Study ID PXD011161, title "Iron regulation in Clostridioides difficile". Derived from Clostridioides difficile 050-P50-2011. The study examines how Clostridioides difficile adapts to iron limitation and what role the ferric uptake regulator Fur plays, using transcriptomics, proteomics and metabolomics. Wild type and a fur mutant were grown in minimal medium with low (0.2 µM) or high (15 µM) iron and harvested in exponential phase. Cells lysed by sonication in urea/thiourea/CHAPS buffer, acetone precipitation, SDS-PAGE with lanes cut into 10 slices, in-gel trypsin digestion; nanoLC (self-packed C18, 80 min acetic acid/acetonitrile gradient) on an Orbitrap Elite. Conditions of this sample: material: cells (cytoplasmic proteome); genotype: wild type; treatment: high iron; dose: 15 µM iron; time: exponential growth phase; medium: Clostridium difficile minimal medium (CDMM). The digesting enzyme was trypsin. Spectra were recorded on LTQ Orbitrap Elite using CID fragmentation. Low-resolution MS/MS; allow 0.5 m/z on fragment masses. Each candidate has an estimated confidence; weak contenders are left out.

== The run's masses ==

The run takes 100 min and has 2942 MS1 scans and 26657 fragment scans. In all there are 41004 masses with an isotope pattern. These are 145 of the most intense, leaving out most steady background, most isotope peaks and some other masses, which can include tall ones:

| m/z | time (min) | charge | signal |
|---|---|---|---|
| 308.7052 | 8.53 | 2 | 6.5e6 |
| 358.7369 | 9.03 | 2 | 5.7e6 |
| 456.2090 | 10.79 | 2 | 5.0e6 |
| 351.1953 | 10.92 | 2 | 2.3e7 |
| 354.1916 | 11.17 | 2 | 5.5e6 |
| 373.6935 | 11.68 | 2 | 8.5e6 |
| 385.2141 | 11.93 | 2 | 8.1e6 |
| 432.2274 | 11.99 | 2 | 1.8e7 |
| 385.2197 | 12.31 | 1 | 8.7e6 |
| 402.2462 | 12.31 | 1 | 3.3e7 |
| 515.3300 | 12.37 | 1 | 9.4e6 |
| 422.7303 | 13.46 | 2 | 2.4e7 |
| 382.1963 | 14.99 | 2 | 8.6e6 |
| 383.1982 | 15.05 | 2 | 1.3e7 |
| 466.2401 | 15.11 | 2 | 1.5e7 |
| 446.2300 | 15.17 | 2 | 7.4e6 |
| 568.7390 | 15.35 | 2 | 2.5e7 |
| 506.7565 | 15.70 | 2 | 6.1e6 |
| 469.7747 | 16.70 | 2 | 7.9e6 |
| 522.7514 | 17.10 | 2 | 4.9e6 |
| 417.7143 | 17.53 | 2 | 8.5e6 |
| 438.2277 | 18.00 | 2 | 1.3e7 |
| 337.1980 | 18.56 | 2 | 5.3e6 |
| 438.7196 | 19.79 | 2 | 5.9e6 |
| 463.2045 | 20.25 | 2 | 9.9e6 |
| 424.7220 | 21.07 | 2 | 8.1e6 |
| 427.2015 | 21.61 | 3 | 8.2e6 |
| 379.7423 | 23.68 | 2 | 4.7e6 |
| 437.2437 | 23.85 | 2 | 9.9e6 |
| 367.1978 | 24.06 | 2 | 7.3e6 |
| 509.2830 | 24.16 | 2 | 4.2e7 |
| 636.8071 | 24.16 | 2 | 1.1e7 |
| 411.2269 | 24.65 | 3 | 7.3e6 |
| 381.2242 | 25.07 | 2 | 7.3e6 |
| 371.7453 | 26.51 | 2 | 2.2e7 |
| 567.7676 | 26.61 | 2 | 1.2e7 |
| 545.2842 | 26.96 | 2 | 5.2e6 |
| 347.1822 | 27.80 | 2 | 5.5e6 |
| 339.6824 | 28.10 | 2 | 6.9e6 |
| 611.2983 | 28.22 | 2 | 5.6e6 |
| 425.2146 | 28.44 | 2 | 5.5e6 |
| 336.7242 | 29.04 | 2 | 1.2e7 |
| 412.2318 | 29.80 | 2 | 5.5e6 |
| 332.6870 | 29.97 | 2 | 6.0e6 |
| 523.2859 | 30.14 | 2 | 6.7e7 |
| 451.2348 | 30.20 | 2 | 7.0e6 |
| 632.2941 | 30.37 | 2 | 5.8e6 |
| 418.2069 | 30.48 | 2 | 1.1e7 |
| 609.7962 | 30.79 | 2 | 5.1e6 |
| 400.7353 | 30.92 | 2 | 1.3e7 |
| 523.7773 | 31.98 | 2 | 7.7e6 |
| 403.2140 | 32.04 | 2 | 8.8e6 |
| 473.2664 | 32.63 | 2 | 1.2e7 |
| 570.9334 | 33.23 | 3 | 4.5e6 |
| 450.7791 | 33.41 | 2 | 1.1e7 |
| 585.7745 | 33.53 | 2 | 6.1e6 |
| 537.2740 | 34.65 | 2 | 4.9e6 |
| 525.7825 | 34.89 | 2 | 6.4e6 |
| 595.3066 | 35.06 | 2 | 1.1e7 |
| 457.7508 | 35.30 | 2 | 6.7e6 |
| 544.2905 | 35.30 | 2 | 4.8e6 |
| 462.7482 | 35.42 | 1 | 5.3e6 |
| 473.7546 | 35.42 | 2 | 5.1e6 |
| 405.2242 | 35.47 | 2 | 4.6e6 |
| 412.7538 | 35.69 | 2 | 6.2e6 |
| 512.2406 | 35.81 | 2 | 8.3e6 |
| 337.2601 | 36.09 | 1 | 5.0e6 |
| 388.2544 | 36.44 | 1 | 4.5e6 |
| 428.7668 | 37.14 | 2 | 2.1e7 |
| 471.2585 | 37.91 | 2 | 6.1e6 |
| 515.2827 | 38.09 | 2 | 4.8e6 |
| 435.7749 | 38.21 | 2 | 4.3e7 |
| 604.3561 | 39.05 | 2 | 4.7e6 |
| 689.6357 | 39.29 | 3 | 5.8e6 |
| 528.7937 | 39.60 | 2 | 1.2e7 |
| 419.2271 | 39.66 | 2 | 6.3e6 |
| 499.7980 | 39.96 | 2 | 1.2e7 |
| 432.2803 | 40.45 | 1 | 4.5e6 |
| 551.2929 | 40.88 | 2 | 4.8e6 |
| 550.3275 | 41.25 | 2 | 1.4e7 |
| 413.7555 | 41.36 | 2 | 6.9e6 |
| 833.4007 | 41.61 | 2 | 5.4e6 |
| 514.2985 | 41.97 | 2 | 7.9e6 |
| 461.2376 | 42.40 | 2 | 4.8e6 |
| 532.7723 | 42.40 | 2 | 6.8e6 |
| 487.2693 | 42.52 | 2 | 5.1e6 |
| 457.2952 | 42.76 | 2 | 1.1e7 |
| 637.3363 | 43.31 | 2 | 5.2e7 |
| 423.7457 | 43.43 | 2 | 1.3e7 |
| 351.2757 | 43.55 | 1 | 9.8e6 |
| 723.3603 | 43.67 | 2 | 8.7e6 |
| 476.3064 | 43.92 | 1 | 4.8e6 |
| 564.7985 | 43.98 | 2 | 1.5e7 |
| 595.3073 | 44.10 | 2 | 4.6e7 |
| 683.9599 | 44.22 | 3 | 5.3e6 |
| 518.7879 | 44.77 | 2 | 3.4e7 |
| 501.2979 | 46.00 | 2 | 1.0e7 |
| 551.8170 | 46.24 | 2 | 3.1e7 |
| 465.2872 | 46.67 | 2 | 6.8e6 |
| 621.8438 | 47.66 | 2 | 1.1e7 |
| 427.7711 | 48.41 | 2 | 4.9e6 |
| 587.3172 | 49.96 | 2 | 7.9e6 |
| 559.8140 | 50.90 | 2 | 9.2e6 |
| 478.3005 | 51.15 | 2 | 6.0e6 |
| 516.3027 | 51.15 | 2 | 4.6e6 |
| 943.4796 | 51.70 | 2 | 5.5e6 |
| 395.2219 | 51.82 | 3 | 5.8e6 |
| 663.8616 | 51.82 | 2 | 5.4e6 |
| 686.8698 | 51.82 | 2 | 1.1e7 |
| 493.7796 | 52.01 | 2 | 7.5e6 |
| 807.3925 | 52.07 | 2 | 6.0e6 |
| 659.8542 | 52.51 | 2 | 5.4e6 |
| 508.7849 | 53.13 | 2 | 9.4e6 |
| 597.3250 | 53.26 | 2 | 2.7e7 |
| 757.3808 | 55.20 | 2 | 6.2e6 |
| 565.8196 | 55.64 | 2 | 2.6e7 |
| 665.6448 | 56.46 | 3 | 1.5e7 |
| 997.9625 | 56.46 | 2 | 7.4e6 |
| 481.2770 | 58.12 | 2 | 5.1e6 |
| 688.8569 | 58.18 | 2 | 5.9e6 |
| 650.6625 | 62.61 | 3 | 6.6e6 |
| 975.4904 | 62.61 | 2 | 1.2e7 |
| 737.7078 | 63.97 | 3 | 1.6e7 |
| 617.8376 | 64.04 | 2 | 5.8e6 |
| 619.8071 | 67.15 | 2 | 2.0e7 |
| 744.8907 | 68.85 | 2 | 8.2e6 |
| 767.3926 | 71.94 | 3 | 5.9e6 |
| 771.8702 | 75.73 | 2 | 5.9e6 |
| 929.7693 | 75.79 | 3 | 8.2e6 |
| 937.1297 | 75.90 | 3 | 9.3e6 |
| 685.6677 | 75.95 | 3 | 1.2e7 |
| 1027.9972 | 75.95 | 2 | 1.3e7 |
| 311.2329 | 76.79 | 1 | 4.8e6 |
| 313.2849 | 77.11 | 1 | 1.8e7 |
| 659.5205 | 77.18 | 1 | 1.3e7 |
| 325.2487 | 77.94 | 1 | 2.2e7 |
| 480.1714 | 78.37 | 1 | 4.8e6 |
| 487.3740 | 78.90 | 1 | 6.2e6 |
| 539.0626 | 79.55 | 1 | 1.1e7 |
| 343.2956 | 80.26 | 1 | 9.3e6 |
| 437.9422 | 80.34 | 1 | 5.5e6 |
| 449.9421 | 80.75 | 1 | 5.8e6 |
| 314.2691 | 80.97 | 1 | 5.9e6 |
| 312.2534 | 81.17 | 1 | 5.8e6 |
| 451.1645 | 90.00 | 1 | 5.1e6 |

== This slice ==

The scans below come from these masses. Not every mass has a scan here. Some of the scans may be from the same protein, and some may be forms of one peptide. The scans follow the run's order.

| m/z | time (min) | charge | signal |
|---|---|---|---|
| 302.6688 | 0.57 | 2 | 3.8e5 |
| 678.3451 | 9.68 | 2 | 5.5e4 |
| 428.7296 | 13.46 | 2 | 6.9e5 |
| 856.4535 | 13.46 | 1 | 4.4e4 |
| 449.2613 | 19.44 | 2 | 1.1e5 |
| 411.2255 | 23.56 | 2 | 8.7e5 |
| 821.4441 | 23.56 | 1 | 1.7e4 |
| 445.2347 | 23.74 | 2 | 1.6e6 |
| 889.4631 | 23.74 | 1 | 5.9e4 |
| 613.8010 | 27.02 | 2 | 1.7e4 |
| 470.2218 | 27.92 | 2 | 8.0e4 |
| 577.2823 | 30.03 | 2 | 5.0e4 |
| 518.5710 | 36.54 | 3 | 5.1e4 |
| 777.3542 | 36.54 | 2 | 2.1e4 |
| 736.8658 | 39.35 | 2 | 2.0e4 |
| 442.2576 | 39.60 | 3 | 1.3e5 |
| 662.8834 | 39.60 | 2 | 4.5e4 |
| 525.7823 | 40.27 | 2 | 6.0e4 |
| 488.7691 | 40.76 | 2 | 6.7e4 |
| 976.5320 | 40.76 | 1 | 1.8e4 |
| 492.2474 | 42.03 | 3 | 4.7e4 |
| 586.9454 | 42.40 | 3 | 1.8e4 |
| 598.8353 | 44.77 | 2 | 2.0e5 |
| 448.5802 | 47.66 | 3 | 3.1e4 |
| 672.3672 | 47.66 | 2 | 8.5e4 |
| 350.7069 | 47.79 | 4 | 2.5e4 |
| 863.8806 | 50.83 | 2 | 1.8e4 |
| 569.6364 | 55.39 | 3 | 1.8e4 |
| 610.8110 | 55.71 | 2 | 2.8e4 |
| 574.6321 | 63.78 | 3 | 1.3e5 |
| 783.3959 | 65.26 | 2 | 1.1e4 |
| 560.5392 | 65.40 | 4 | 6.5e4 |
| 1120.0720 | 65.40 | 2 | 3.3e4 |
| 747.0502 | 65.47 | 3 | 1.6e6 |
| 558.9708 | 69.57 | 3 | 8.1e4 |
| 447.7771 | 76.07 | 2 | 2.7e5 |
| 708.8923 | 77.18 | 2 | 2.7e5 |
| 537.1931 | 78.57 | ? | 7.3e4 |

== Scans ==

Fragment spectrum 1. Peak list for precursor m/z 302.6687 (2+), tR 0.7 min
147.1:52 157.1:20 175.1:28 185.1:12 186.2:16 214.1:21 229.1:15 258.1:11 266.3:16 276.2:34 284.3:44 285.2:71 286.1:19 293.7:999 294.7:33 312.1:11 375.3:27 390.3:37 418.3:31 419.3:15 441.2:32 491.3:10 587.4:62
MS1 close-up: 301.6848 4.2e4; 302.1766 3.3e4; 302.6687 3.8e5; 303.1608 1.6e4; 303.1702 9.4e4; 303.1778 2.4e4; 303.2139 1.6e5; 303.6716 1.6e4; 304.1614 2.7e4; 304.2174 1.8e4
Ranked matches: no confident match

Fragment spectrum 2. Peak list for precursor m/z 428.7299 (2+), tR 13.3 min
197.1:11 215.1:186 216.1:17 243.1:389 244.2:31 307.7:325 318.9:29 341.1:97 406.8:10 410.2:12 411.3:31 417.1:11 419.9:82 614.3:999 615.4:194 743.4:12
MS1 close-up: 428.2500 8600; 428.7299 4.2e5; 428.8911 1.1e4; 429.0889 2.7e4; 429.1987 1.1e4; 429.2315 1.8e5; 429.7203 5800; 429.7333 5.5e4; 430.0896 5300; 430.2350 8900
Ranked matches: {"IEPQNAGK": "very likely"}
Peaks accounted for: a2 = 215.1, b2 = 243.1, y6^2 = 307.7, p-H2O^2 = 419.9, y6 = 614.3, y6 M+1 = 615.4

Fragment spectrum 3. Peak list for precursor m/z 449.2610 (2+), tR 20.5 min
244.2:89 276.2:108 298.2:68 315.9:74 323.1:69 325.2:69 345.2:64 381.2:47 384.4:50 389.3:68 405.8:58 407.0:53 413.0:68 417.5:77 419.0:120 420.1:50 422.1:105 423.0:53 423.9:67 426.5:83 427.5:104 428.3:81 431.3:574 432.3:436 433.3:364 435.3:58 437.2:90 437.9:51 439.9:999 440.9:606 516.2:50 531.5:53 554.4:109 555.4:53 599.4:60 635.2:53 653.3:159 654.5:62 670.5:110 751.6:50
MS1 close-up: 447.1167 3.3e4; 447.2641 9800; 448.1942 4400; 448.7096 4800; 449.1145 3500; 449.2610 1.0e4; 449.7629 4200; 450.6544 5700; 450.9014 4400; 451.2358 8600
Ranked matches: none found

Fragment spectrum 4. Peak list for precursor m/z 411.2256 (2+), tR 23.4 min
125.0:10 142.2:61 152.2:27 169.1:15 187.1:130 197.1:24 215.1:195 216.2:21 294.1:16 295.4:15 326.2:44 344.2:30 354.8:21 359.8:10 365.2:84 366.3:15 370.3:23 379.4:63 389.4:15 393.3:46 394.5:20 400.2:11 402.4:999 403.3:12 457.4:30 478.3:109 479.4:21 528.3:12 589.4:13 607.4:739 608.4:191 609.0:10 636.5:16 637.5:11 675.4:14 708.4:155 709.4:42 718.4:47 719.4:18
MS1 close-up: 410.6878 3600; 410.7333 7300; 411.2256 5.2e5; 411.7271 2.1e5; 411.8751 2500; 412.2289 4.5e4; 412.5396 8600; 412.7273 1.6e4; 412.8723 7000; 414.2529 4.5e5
Ranked matches: {"LTELAM[+15.9949]K": "near certain"}
Peaks accounted for: a2 = 187.1, b2-H2O = 197.1, b2 = 215.1, b3-H2O = 326.2, b3 = 344.2, y6^2 = 354.8, y3 = 365.2, y3 M+1 = 366.3, p-H2O^2 = 402.4, b4 = 457.4, y4 = 478.3, y4 M+1 = 479.4, y5 = 607.4, y5 M+1 = 608.4, b6 = 675.4, y6 = 708.4, y6 M+1 = 709.4

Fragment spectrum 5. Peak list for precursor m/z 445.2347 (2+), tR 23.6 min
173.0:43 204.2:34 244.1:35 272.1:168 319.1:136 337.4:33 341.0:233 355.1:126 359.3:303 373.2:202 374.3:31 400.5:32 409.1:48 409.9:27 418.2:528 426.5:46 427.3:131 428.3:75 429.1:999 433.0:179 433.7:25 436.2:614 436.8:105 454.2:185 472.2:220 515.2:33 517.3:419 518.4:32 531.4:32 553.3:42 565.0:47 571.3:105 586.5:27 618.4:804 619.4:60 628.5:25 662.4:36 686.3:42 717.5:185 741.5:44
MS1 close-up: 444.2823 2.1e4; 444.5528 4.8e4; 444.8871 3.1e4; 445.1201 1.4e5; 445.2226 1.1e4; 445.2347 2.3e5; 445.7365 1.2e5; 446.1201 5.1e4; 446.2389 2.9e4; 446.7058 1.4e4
Ranked matches: {"GDVTVVDGK": "near certain"}
Peaks accounted for: b2 = 173.0, y2 = 204.2, a3 = 244.1, b3 = 272.1, y3 = 319.1, b4-H2O = 355.1, y7^2 = 359.3, b4 = 373.2, b4 M+1 = 374.3, y4 = 418.2, p-H2O^2 = 436.2, b5-H2O = 454.2, b5 = 472.2, y5 = 517.3, y5 M+1 = 518.4, b6-H2O = 553.3, b6 = 571.3, y6 = 618.4, y6 M+1 = 619.4, b7 = 686.3, y7 = 717.5

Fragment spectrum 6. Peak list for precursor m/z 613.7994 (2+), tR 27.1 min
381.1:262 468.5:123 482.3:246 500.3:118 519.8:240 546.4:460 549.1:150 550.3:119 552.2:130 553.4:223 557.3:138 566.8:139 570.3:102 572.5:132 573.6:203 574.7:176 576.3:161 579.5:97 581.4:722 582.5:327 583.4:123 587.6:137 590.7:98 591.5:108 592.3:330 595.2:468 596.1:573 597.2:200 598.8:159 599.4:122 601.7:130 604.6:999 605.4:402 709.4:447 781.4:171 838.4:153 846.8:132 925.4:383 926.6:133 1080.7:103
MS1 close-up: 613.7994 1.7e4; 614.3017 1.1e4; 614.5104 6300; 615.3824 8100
Ranked matches: {"STISEVGATSM[+15.9949]K": "near certain"}
Peaks accounted for: y3 = 381.1, y4 = 482.3, b5-H2O = 500.3, y10^2 = 519.8, y5 = 553.4, y11^2 = 570.3, b6-H2O = 599.4, p-H2O^2 = 604.6, y7 = 709.4, y8 = 838.4, y9 = 925.4, y9 M+1 = 926.6

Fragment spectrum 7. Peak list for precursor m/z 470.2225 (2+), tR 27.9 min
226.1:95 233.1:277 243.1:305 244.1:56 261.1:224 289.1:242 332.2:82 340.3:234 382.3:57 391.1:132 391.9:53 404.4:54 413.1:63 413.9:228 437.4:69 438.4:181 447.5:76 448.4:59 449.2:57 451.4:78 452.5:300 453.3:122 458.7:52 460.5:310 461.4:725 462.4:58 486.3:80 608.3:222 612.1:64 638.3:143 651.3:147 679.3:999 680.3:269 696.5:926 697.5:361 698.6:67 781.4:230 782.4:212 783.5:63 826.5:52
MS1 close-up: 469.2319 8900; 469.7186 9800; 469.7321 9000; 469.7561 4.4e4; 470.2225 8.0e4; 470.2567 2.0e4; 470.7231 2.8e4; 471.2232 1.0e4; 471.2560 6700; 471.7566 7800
Ranked matches: {"LFAM[+15.9949]GDNR": "very likely", "IFAM[+15.9949]GDNR": "long shot"}
I/L variants: identical fragment masses.
Peaks accounted for (top candidate): a2 = 233.1, b2-H2O = 243.1, b2 = 261.1, y2 = 289.1, b3 = 332.2, y6^2 = 340.3, y3 = 404.4, y7^2 = 413.9, y5 = 608.3, b6 = 651.3, y6 = 679.3, y6 M+1 = 680.3, y7 = 826.5

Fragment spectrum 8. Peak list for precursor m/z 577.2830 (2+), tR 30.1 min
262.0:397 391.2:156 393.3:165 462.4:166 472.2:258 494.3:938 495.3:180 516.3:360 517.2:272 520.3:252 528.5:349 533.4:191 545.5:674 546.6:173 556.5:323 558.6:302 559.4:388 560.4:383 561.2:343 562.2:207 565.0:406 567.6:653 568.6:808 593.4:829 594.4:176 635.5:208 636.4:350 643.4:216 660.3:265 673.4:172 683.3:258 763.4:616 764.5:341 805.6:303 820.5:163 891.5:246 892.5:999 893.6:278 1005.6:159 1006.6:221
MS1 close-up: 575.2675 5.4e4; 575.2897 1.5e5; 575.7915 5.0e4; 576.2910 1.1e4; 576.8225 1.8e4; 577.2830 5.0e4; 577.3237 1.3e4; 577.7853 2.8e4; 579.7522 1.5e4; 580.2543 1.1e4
Ranked matches: {"NM[+15.9949]EGIVTVM[+15.9949]K": "near certain"}
Peaks accounted for: b2 = 262.0, b3 = 391.2, y3 = 393.3, y4 = 494.3, y4 M+1 = 495.3, y9^2 = 520.3, p-H2O^2 = 568.6, y5 = 593.4, y5 M+1 = 594.4, b6-NH3 = 643.4, b6 = 660.3, y7 = 763.4, y7 M+1 = 764.5, y8 = 892.5, y8 M+1 = 893.6

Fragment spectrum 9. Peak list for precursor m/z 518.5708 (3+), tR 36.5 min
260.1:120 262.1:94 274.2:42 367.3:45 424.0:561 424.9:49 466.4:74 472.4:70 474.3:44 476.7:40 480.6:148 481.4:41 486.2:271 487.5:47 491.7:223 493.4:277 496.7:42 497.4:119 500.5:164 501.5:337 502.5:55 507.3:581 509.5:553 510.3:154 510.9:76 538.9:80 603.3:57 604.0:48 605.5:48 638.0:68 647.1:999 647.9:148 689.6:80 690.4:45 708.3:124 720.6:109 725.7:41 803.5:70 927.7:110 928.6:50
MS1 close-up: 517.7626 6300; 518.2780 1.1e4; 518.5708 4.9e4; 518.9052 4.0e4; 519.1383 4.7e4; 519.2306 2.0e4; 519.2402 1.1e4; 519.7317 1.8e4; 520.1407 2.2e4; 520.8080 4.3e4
Ranked matches: {"NM[+15.9949]SEDDLKEDITK": "near certain"}
Peaks accounted for: b2 = 262.1, y6^2 = 367.3, y7^2 = 424.0, b8-H2O^2 = 466.4, y8-H2O^2 = 472.4, y9^2 = 538.9, y10^2 = 603.3, y5 = 605.5, y11^2 = 647.1, b6 = 708.3, y12^2 = 720.6

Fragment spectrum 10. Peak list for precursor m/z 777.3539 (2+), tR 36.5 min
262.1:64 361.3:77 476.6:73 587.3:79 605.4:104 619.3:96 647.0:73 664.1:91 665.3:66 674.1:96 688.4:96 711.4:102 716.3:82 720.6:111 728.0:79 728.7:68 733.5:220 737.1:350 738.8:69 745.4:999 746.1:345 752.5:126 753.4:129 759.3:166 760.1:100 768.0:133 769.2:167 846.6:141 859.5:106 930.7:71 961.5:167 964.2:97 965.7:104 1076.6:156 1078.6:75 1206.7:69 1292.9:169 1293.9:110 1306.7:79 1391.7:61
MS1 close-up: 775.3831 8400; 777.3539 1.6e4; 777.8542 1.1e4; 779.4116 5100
Same neutral mass as scan 9, in a different charge state and at about the same time. The peaks in common include that scan's b2, y5, y11^2 and y12^2.
Ranked matches: {"NM[+15.9949]SEDDLKEDITK": "near certain"}
Peaks accounted for: b2 = 262.1, y3 = 361.3, y5-H2O = 587.3, y5 = 605.4, y11^2 = 647.0, y12-H2O^2 = 711.4, y12^2 = 720.6, y6 = 733.5, y7 = 846.6, y8 = 961.5, y9 = 1076.6, b9 = 1078.6, y11 = 1292.9, y11 M+1 = 1293.9, b11 = 1306.7

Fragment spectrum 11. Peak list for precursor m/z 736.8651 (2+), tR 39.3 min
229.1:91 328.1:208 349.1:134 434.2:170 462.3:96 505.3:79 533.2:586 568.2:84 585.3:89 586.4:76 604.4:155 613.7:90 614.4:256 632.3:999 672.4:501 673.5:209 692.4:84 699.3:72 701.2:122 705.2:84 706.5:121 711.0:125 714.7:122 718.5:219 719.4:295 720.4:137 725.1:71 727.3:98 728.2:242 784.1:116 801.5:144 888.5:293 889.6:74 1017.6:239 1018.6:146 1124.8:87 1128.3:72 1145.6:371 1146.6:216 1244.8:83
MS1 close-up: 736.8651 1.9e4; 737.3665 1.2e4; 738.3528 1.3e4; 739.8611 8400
Ranked matches: {"NNVQESEPLLSDK": "near certain"}
Peaks accounted for: b2 = 229.1, b3 = 328.1, y3 = 349.1, y4 = 462.3, b5-NH3 = 568.2, b5 = 585.3, y6 = 672.4, y6 M+1 = 673.5, p-H2O^2 = 728.2, y7 = 801.5, y8 = 888.5, y8 M+1 = 889.6, y9 = 1017.6, y9 M+1 = 1018.6, y10 = 1145.6, y10 M+1 = 1146.6, y11 = 1244.8

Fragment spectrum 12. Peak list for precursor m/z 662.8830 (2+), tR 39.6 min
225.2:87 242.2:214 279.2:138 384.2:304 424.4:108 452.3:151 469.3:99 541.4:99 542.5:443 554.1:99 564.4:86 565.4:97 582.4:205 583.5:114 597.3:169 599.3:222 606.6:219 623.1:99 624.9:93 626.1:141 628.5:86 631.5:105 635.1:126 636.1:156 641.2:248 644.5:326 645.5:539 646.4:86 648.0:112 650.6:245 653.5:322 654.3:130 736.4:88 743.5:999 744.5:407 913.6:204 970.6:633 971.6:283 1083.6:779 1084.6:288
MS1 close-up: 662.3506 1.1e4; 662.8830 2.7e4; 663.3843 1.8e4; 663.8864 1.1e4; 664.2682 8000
Ranked matches: {"IQLGGIPNEAGKK": "near certain"}
Peaks accounted for: b2-NH3 = 225.2, b2 = 242.2, b5-NH3 = 452.3, b5 = 469.3, y11^2 = 542.5, b6-H2O = 564.4, b6-NH3 = 565.4, b6 = 582.4, y12^2 = 606.6, y6 = 646.4, p-H2O^2 = 653.5, y7 = 743.5, y7 M+1 = 744.5, y9 = 913.6, y10 = 970.6, y10 M+1 = 971.6, y11 = 1083.6, y11 M+1 = 1084.6

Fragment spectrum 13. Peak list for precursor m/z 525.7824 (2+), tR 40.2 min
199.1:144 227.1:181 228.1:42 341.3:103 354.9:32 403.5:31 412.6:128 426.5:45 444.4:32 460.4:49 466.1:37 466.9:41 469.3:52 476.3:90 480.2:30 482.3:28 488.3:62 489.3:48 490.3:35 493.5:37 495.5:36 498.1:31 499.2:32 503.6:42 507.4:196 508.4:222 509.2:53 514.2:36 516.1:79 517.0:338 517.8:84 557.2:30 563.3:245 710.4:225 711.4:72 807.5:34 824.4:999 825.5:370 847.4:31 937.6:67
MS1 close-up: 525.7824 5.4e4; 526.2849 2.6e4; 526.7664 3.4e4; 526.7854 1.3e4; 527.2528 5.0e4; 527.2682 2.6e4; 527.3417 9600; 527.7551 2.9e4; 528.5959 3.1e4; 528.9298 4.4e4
Ranked matches: {"ILNFSSNAGK": "near certain"}
Peaks accounted for: a2 = 199.1, b2 = 227.1, b3 = 341.3, y8^2 = 412.6, y9^2 = 469.3, y5 = 476.3, b4 = 488.3, p-H2O^2 = 517.0, b5-H2O = 557.2, y6 = 563.3, y7 = 710.4, y7 M+1 = 711.4, y8 = 824.4, y8 M+1 = 825.5, b8 = 847.4, y9 = 937.6

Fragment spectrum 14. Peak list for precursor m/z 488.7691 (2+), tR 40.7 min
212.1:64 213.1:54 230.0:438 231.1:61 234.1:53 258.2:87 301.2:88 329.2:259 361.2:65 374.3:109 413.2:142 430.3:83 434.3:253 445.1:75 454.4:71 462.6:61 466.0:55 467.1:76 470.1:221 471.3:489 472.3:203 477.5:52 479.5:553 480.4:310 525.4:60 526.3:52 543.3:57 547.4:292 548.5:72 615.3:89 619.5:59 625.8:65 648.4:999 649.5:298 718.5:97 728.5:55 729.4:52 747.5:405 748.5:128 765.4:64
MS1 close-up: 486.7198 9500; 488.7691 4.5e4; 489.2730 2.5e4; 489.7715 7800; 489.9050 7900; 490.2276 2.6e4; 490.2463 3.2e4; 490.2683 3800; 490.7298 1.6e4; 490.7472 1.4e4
Ranked matches: {"DNVTLSLSK": "near certain"}
Peaks accounted for: b2-H2O = 212.1, b2 = 230.0, y2 = 234.1, a3 = 301.2, b3 = 329.2, y7^2 = 374.3, b4-NH3 = 413.2, b4 = 430.3, y4 = 434.3, p-H2O^2 = 479.5, b5-H2O = 525.4, b5 = 543.3, y5 = 547.4, y5 M+1 = 548.5, y6 = 648.4, y6 M+1 = 649.5, y7 = 747.5, y7 M+1 = 748.5

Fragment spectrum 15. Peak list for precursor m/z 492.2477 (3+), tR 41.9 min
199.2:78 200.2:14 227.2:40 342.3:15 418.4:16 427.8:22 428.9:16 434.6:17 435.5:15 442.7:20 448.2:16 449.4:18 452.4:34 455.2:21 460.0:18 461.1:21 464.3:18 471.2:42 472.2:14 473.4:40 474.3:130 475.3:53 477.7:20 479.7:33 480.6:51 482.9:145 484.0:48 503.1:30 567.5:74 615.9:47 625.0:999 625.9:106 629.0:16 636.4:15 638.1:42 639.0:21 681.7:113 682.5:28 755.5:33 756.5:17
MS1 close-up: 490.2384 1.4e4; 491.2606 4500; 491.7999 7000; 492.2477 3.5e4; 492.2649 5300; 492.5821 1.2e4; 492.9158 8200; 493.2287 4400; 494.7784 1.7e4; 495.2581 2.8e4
Ranked matches: {"LLDETSYIHNNR": "very likely"}
Peaks accounted for: a2 = 199.2, b2 = 227.2, y7^2 = 452.4, b4 = 471.2, b4 M+1 = 472.2, y9^2 = 567.5, y10^2 = 625.0, y11^2 = 681.7

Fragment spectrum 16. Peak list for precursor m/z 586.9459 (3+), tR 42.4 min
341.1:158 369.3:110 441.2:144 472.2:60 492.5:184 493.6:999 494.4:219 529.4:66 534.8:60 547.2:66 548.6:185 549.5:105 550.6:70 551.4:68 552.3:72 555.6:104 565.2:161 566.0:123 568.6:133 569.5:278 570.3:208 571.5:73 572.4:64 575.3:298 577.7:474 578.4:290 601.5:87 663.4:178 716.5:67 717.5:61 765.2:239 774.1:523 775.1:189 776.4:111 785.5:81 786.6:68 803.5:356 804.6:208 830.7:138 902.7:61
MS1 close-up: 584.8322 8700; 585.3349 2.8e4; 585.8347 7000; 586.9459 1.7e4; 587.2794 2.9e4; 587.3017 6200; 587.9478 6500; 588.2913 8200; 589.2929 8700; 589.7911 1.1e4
Ranked matches: no reliable match

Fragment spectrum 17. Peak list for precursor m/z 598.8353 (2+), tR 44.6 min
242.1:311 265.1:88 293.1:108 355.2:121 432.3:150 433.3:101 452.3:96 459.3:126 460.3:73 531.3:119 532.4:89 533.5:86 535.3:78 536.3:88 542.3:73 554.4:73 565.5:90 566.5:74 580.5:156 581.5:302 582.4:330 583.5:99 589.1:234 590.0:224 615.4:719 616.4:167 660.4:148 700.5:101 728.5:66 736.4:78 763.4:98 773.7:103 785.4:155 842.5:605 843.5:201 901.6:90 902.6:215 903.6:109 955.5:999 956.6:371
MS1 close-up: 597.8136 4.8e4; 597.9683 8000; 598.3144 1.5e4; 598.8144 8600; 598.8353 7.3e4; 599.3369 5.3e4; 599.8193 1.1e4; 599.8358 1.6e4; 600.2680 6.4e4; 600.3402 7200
Compared with scan 12, this peptide measures about 128.10 Da lighter. Recurring here: that scan's b2 and b6. Shifted by that mass, divided by the ion's charge: scan 12's y7 to 615.4 (y6 here), y9 to 785.4 (y8 here), y10 to 842.5 (y9 here), y11 to 955.5 (y10 here), y12^2 to 542.3 (y11^2 here).
Ranked matches: {"IQLGGIPNEAGK": "near certain"}
Peaks accounted for: b2 = 242.1, b3 = 355.2, b5-NH3 = 452.3, y11^2 = 542.3, a6 = 554.4, b6 = 582.4, b6 M+1 = 583.5, y6 = 615.4, y6 M+1 = 616.4, y7 = 728.5, y8 = 785.4, y9 = 842.5, y9 M+1 = 843.5, y10 = 955.5, y10 M+1 = 956.6

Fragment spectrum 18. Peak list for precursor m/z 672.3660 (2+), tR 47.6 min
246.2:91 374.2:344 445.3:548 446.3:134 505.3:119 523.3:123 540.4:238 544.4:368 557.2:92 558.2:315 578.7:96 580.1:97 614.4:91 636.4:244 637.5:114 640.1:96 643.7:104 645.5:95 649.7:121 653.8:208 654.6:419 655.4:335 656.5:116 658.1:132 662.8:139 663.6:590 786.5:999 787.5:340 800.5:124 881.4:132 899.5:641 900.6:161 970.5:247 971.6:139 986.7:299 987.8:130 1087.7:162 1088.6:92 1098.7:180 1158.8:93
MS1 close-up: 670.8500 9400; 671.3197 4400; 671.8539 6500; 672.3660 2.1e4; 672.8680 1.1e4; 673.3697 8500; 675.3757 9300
Ranked matches: {"GQATSIIEVAQAR": "near certain"}
Peaks accounted for: y2 = 246.2, y3 = 374.2, y4 or b5 = 445.3, b6-H2O = 540.4, y5 = 544.4, b6 = 558.2, y11^2 = 580.1, p-H2O^2 = 663.6, y7 = 786.5, y7 M+1 = 787.5, b8 = 800.5, y8 = 899.5, y8 M+1 = 900.6, b10 = 970.5, b10 M+1 = 971.6, y9 = 986.7, y9 M+1 = 987.8, y10 = 1087.7, y10 M+1 = 1088.6, b11 = 1098.7, y11 = 1158.8

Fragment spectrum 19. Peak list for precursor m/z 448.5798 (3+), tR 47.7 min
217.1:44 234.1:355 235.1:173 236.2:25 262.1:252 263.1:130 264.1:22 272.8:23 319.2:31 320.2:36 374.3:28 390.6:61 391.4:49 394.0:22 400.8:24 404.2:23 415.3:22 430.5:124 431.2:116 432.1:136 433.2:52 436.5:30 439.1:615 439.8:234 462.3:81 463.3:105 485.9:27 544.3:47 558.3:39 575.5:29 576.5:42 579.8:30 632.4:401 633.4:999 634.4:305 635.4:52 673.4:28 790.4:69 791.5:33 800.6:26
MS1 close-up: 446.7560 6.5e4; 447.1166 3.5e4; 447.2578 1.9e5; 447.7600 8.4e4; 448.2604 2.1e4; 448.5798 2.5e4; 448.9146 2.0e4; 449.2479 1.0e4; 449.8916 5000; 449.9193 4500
The same neutral mass as scan 18, in a different charge state and at about the same time. Recurring here: that scan's b6, b8, y3 and y11^2.
Ranked matches: {"GQATSIIEVAQAR": "very likely"}
Peaks accounted for: y3 = 374.3, y7^2 = 394.0, b8^2 = 400.8, b6 = 558.3, y11^2 = 579.8, y6 = 673.4, b8 = 800.6

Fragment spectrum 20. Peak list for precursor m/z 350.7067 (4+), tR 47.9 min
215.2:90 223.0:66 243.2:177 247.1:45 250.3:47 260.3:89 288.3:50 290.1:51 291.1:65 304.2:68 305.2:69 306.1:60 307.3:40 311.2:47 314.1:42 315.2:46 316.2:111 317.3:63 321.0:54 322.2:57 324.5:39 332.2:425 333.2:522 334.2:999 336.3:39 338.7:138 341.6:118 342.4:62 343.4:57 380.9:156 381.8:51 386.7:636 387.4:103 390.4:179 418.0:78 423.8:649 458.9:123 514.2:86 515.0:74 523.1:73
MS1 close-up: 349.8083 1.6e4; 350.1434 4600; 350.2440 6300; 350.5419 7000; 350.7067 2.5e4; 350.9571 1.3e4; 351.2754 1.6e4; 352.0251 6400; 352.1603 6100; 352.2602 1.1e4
Ranked matches: {"IEIQHPTLAHIK": "near certain"}
Peaks accounted for: a2 = 215.2, b2 or y2-NH3 = 243.2, y2 = 260.3, y6^2 = 341.6, y10^3 = 386.7, y7^2 = 390.4, y8^2 = 458.9

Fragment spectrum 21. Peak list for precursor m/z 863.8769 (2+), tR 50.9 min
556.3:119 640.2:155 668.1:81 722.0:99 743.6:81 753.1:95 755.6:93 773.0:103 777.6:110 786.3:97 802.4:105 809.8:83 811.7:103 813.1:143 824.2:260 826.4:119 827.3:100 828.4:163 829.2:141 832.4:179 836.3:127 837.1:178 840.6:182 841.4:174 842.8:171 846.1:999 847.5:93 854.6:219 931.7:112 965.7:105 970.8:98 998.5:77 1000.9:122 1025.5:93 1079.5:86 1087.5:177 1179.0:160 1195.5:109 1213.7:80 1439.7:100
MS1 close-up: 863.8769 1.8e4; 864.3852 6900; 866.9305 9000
Ranked matches: no peptide assigned

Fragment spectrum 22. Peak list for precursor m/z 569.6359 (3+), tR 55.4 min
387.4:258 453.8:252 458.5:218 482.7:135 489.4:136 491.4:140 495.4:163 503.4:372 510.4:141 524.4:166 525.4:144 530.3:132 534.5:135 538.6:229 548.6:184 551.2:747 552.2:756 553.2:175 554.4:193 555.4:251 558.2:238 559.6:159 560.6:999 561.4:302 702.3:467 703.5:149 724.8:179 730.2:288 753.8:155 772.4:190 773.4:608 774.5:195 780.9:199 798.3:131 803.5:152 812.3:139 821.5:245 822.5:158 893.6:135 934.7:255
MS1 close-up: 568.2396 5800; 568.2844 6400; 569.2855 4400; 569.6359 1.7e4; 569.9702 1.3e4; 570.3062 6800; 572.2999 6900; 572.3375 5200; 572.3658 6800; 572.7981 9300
Ranked matches: {"FTLKDESIANDNVLK": "near certain"}
Peaks accounted for: y7^2 = 387.4, b9^2 = 503.4, y10^2 = 552.2, b10^2 = 560.6, y6 = 702.3, y6 M+1 = 703.5, b13^2 = 724.8, y13^2 = 730.2, y7 = 773.4, y7 M+1 = 774.5, b7 = 821.5, b7 M+1 = 822.5, b8 = 934.7

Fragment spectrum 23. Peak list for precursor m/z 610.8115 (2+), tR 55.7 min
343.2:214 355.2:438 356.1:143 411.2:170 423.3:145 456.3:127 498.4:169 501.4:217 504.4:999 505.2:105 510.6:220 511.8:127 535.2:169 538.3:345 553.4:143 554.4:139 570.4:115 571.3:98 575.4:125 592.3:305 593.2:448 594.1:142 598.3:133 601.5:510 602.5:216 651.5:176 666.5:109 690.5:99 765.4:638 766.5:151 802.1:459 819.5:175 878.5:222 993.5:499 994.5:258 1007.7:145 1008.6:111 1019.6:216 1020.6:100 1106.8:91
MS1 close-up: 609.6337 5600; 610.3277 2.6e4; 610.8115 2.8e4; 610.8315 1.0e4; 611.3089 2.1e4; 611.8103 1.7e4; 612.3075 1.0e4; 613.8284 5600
Ranked matches: {"LNDLNIDFEK": "near certain"}
Peaks accounted for: b3 = 343.2, y3 = 423.3, b4 = 456.3, y4 = 538.3, b5-NH3 = 553.4, b5 = 570.4, p-H2O^2 = 601.5, y5 = 651.5, b6-NH3 = 666.5, y6 = 765.4, y6 M+1 = 766.5, y7 = 878.5, y8 = 993.5, y8 M+1 = 994.5

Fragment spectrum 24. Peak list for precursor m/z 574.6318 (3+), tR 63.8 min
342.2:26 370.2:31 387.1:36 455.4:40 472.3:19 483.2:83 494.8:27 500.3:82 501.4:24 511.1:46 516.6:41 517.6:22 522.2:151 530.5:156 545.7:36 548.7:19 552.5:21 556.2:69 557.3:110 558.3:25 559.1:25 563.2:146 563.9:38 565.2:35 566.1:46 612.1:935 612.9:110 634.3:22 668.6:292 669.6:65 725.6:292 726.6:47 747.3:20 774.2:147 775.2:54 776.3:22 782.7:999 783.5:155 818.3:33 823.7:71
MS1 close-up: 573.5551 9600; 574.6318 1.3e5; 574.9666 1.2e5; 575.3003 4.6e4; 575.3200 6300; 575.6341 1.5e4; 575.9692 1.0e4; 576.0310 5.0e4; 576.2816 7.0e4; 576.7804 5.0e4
Ranked matches: {"SANNIYAQIIDDTKR": "near certain"}
Peaks accounted for: b4 = 387.1, b5-NH3 = 483.2, y8^2 = 494.8, b5 = 500.3, b5 M+1 = 501.4, y13^3 = 522.2, y9^2 = 530.5, y10^2 = 612.1, y5 = 634.3, y11^2 = 668.6, y12^2 = 725.6, y6 = 747.3, y13^2 = 782.7

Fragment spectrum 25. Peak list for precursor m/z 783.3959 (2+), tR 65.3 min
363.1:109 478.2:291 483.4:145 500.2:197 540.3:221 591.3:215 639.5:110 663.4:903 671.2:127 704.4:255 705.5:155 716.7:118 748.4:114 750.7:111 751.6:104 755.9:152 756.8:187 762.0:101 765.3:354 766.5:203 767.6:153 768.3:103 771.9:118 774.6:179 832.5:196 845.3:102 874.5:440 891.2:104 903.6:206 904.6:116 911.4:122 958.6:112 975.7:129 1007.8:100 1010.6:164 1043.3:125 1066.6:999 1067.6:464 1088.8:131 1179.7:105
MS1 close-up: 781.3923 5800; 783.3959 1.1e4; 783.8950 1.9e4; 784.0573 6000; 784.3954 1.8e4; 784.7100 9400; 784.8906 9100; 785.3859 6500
Relative to scan 24, the neutral mass is about 156.10 Da lighter. Shared peaks include scan 24's b5. Shifted by that mass: scan 24's y5 to 478.2 (y4 here), y6 to 591.3 (y5 here).
Ranked matches: {"SANNIYAQIIDDTK": "near certain"}
Peaks accounted for: y3 = 363.1, y4 = 478.2, b5-NH3 = 483.4, b5 = 500.2, y5 = 591.3, b6 = 663.4, y6 = 704.4, p-H2O^2 = 774.6, y7 = 832.5, y8 = 903.6, y8 M+1 = 904.6, b9-NH3 = 958.6, b9 = 975.7, y9 = 1066.6, y9 M+1 = 1067.6, b10 = 1088.8, y10 = 1179.7

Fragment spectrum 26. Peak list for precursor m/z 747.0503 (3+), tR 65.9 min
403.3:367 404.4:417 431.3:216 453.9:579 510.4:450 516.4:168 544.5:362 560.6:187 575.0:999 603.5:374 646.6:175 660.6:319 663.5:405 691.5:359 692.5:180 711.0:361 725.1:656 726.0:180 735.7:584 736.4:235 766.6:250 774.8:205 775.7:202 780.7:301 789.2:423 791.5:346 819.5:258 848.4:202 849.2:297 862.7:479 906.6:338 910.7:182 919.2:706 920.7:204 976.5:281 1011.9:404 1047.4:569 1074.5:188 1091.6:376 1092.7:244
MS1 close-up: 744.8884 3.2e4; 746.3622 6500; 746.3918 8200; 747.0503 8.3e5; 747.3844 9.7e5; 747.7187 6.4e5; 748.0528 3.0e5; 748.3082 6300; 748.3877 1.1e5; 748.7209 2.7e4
Ranked matches: {"IATLSYGTEVGRISENGGWTK": "very likely"}
Peaks accounted for: b14^2 = 725.1, y7 = 791.5, b20^2 = 1047.4, b11-H2O = 1074.5

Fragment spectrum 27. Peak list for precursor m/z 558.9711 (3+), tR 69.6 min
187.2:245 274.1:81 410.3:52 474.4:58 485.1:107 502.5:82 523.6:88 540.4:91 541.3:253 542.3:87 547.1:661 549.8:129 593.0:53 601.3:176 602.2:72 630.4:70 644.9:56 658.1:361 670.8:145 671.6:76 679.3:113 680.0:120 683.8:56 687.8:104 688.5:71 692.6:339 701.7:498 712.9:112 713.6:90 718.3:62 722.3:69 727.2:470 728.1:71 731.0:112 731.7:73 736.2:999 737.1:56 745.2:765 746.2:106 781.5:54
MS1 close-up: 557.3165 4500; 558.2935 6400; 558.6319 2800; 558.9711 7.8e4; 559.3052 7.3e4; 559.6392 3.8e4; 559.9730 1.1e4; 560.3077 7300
Ranked matches: unassigned

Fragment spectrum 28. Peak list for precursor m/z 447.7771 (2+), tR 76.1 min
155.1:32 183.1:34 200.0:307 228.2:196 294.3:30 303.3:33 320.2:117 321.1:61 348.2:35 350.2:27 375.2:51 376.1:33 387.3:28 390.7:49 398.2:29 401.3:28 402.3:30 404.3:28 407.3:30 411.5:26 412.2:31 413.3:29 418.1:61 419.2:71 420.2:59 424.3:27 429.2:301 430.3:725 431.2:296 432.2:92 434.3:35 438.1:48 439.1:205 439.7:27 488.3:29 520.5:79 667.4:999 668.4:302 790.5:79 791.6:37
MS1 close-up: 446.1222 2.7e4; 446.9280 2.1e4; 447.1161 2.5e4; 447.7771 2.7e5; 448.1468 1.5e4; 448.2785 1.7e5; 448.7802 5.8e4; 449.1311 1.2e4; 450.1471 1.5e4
Ranked matches: {"NIFILFK": "very likely"}
Peaks accounted for: a2 = 200.0, b2 = 228.2, y2 = 294.3, b3 = 375.2, y3 = 407.3, p-H2O^2 = 439.1, b4 = 488.3, y5 = 667.4, y5 M+1 = 668.4

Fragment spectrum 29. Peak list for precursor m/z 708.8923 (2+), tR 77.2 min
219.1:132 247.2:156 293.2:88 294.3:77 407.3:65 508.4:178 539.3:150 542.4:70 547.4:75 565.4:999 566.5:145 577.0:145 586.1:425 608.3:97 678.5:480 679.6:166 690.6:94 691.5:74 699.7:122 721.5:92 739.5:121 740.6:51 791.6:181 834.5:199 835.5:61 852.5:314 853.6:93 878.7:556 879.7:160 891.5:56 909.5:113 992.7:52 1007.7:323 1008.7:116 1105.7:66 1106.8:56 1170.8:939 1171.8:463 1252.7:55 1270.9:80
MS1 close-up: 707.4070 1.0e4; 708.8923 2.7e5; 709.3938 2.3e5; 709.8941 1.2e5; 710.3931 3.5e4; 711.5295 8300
Ranked matches: {"FVYESILGTLFK": "near certain"}
Peaks accounted for: a2 = 219.1, b2 = 247.2, y2 = 294.3, y3 = 407.3, y4 = 508.4, b4 = 539.3, y5-H2O = 547.4, y5 = 565.4, y5 M+1 = 566.5, y10-H2O^2 = 577.0, y10^2 = 586.1, b5-H2O = 608.3, y6 = 678.5, y6 M+1 = 679.6, p-H2O^2 = 699.7, b6-H2O = 721.5, b6 = 739.5, b6 M+1 = 740.6, y7 = 791.6, b7-H2O = 834.5, b7-H2O M+1 = 835.5, b7 = 852.5, b7 M+1 = 853.6, y8 = 878.7, y8 M+1 = 879.7, b8-H2O = 891.5, b8 = 909.5, b9-H2O = 992.7, y9 = 1007.7, y9 M+1 = 1008.7, b10-H2O = 1105.7, b10-H2O M+1 = 1106.8, y10 = 1170.8, y10 M+1 = 1171.8, b11-H2O = 1252.7, b11 = 1270.9

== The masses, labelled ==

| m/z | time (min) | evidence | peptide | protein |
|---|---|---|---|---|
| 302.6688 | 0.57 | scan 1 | unlabelled | - |
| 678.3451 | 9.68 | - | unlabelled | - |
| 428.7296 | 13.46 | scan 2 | IEPQNAGK | Proline racemase (A8DEZ8) |
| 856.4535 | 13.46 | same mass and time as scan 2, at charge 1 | IEPQNAGK | Proline racemase (A8DEZ8) |
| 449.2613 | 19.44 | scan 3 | unlabelled | - |
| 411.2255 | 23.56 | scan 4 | LTELAM[+15.9949]K | Proline racemase (A8DEZ8) |
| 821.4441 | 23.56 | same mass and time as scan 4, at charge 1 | LTELAM[+15.9949]K | Proline racemase (A8DEZ8) |
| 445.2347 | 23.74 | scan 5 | GDVTVVDGK | Proline racemase (A8DEZ8) |
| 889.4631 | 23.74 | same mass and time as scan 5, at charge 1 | GDVTVVDGK | Proline racemase (A8DEZ8) |
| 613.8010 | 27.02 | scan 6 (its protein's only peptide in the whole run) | STISEVGATSM[+15.9949]K | yqeY (rests on one peptide) |
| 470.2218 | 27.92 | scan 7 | LFAM[+15.9949]GDNR | Signal peptidase I (A0AAX3H459) |
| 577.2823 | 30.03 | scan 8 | NM[+15.9949]EGIVTVM[+15.9949]K | PTS system beta-glucoside-specific transporter subunit IIABC (A0AB74QG60) |
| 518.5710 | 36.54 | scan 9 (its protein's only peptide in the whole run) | NM[+15.9949]SEDDLKEDITK | Cation efflux protein (A0A031WEP3) (rests on one peptide) |
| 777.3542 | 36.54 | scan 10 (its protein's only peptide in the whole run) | NM[+15.9949]SEDDLKEDITK | Cation efflux protein (A0A031WEP3) (rests on one peptide) |
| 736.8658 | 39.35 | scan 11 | NNVQESEPLLSDK | Putative Na(+)/H(+) antiporter (A0A031WB01) |
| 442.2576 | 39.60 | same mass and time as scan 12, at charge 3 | IQLGGIPNEAGKK | PTS system mannose/fructose/sorbose transporter subunit IIB (A0AAX3H3L5) |
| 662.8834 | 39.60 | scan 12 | IQLGGIPNEAGKK | PTS system mannose/fructose/sorbose transporter subunit IIB (A0AAX3H3L5) |
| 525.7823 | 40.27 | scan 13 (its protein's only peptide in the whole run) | ILNFSSNAGK | Membrane spanning protein (A0A381I611) (rests on one peptide) |
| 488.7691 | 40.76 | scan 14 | DNVTLSLSK | IMP dehydrogenase (A0A9P3TU79) |
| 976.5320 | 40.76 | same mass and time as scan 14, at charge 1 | DNVTLSLSK | IMP dehydrogenase (A0A9P3TU79) |
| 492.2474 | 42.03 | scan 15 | LLDETSYIHNNR | Signal peptidase I (A0AAX3H459) |
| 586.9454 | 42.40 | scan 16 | unlabelled | - |
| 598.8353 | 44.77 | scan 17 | IQLGGIPNEAGK | PTS system mannose/fructose/sorbose transporter subunit IIB (A0AAX3H3L5) |
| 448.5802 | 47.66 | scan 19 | GQATSIIEVAQAR | IMP dehydrogenase (A0A9P3TU79) |
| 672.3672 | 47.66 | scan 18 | GQATSIIEVAQAR | IMP dehydrogenase (A0A9P3TU79) |
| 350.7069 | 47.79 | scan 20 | IEIQHPTLAHIK | Proline racemase (A8DEZ8) |
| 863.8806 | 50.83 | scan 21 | unlabelled | - |
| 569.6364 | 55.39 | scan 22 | FTLKDESIANDNVLK | PTS system beta-glucoside-specific transporter subunit IIABC (A0AB74QG60) |
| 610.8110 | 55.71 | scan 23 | LNDLNIDFEK | FAD-dependent oxidoreductase (A0A9P3TVI2) |
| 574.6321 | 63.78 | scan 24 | SANNIYAQIIDDTKR | rplR |
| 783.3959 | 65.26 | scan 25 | SANNIYAQIIDDTK | rplR |
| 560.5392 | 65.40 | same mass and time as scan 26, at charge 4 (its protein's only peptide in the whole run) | IATLSYGTEVGRISENGGWTK | Cell wall hydrolase phosphatase-associated protein (A0AAX3GXG6) (rests on one peptide) |
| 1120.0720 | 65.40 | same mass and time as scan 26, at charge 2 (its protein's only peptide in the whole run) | IATLSYGTEVGRISENGGWTK | Cell wall hydrolase phosphatase-associated protein (A0AAX3GXG6) (rests on one peptide) |
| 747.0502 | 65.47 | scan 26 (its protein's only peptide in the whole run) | IATLSYGTEVGRISENGGWTK | Cell wall hydrolase phosphatase-associated protein (A0AAX3GXG6) (rests on one peptide) |
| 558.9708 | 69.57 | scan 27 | unlabelled | - |
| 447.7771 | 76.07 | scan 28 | NIFILFK | PTS system mannose/fructose/sorbose transporter subunit IIB (A0AAX3H3L5) |
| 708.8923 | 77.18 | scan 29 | FVYESILGTLFK | Proline racemase (A8DEZ8) |
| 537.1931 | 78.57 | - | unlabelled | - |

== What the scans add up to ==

- Scans 2, 4, 5, 20 and 29: 5 peptides of Proline racemase (A8DEZ8). These scans cover residues 128-136, 187-201, 210-221 and 278-289 of its 335 residues.
- Scans 7 and 15: 2 peptides of Signal peptidase I (sip2_2, A0AAX3H459). These scans cover residues 109-120 and 134-141 of its 178 residues.
- Scans 8 and 22: 2 peptides of PTS system beta-glucoside-specific transporter subunit IIABC (bglF_6, A0AB74QG60). These scans cover residues 33-57 of its 642 residues.
- Scans 12, 17 and 28: 3 peptides of PTS system mannose/fructose/sorbose transporter subunit IIB (sorB_2, A0AAX3H3L5). These scans cover residues 79-85 and 103-115 of its 162 residues.
- Scans 14, 18 and 19: 2 peptides of IMP dehydrogenase (guaB_1, A0A9P3TU79). These scans cover residues 330-342 and 445-453 of its 499 residues.
- Scans 24 and 25: 2 peptides of Large ribosomal subunit protein uL18 (rplR, Q18CH4). These scans cover residues 36-50 of its 122 residues.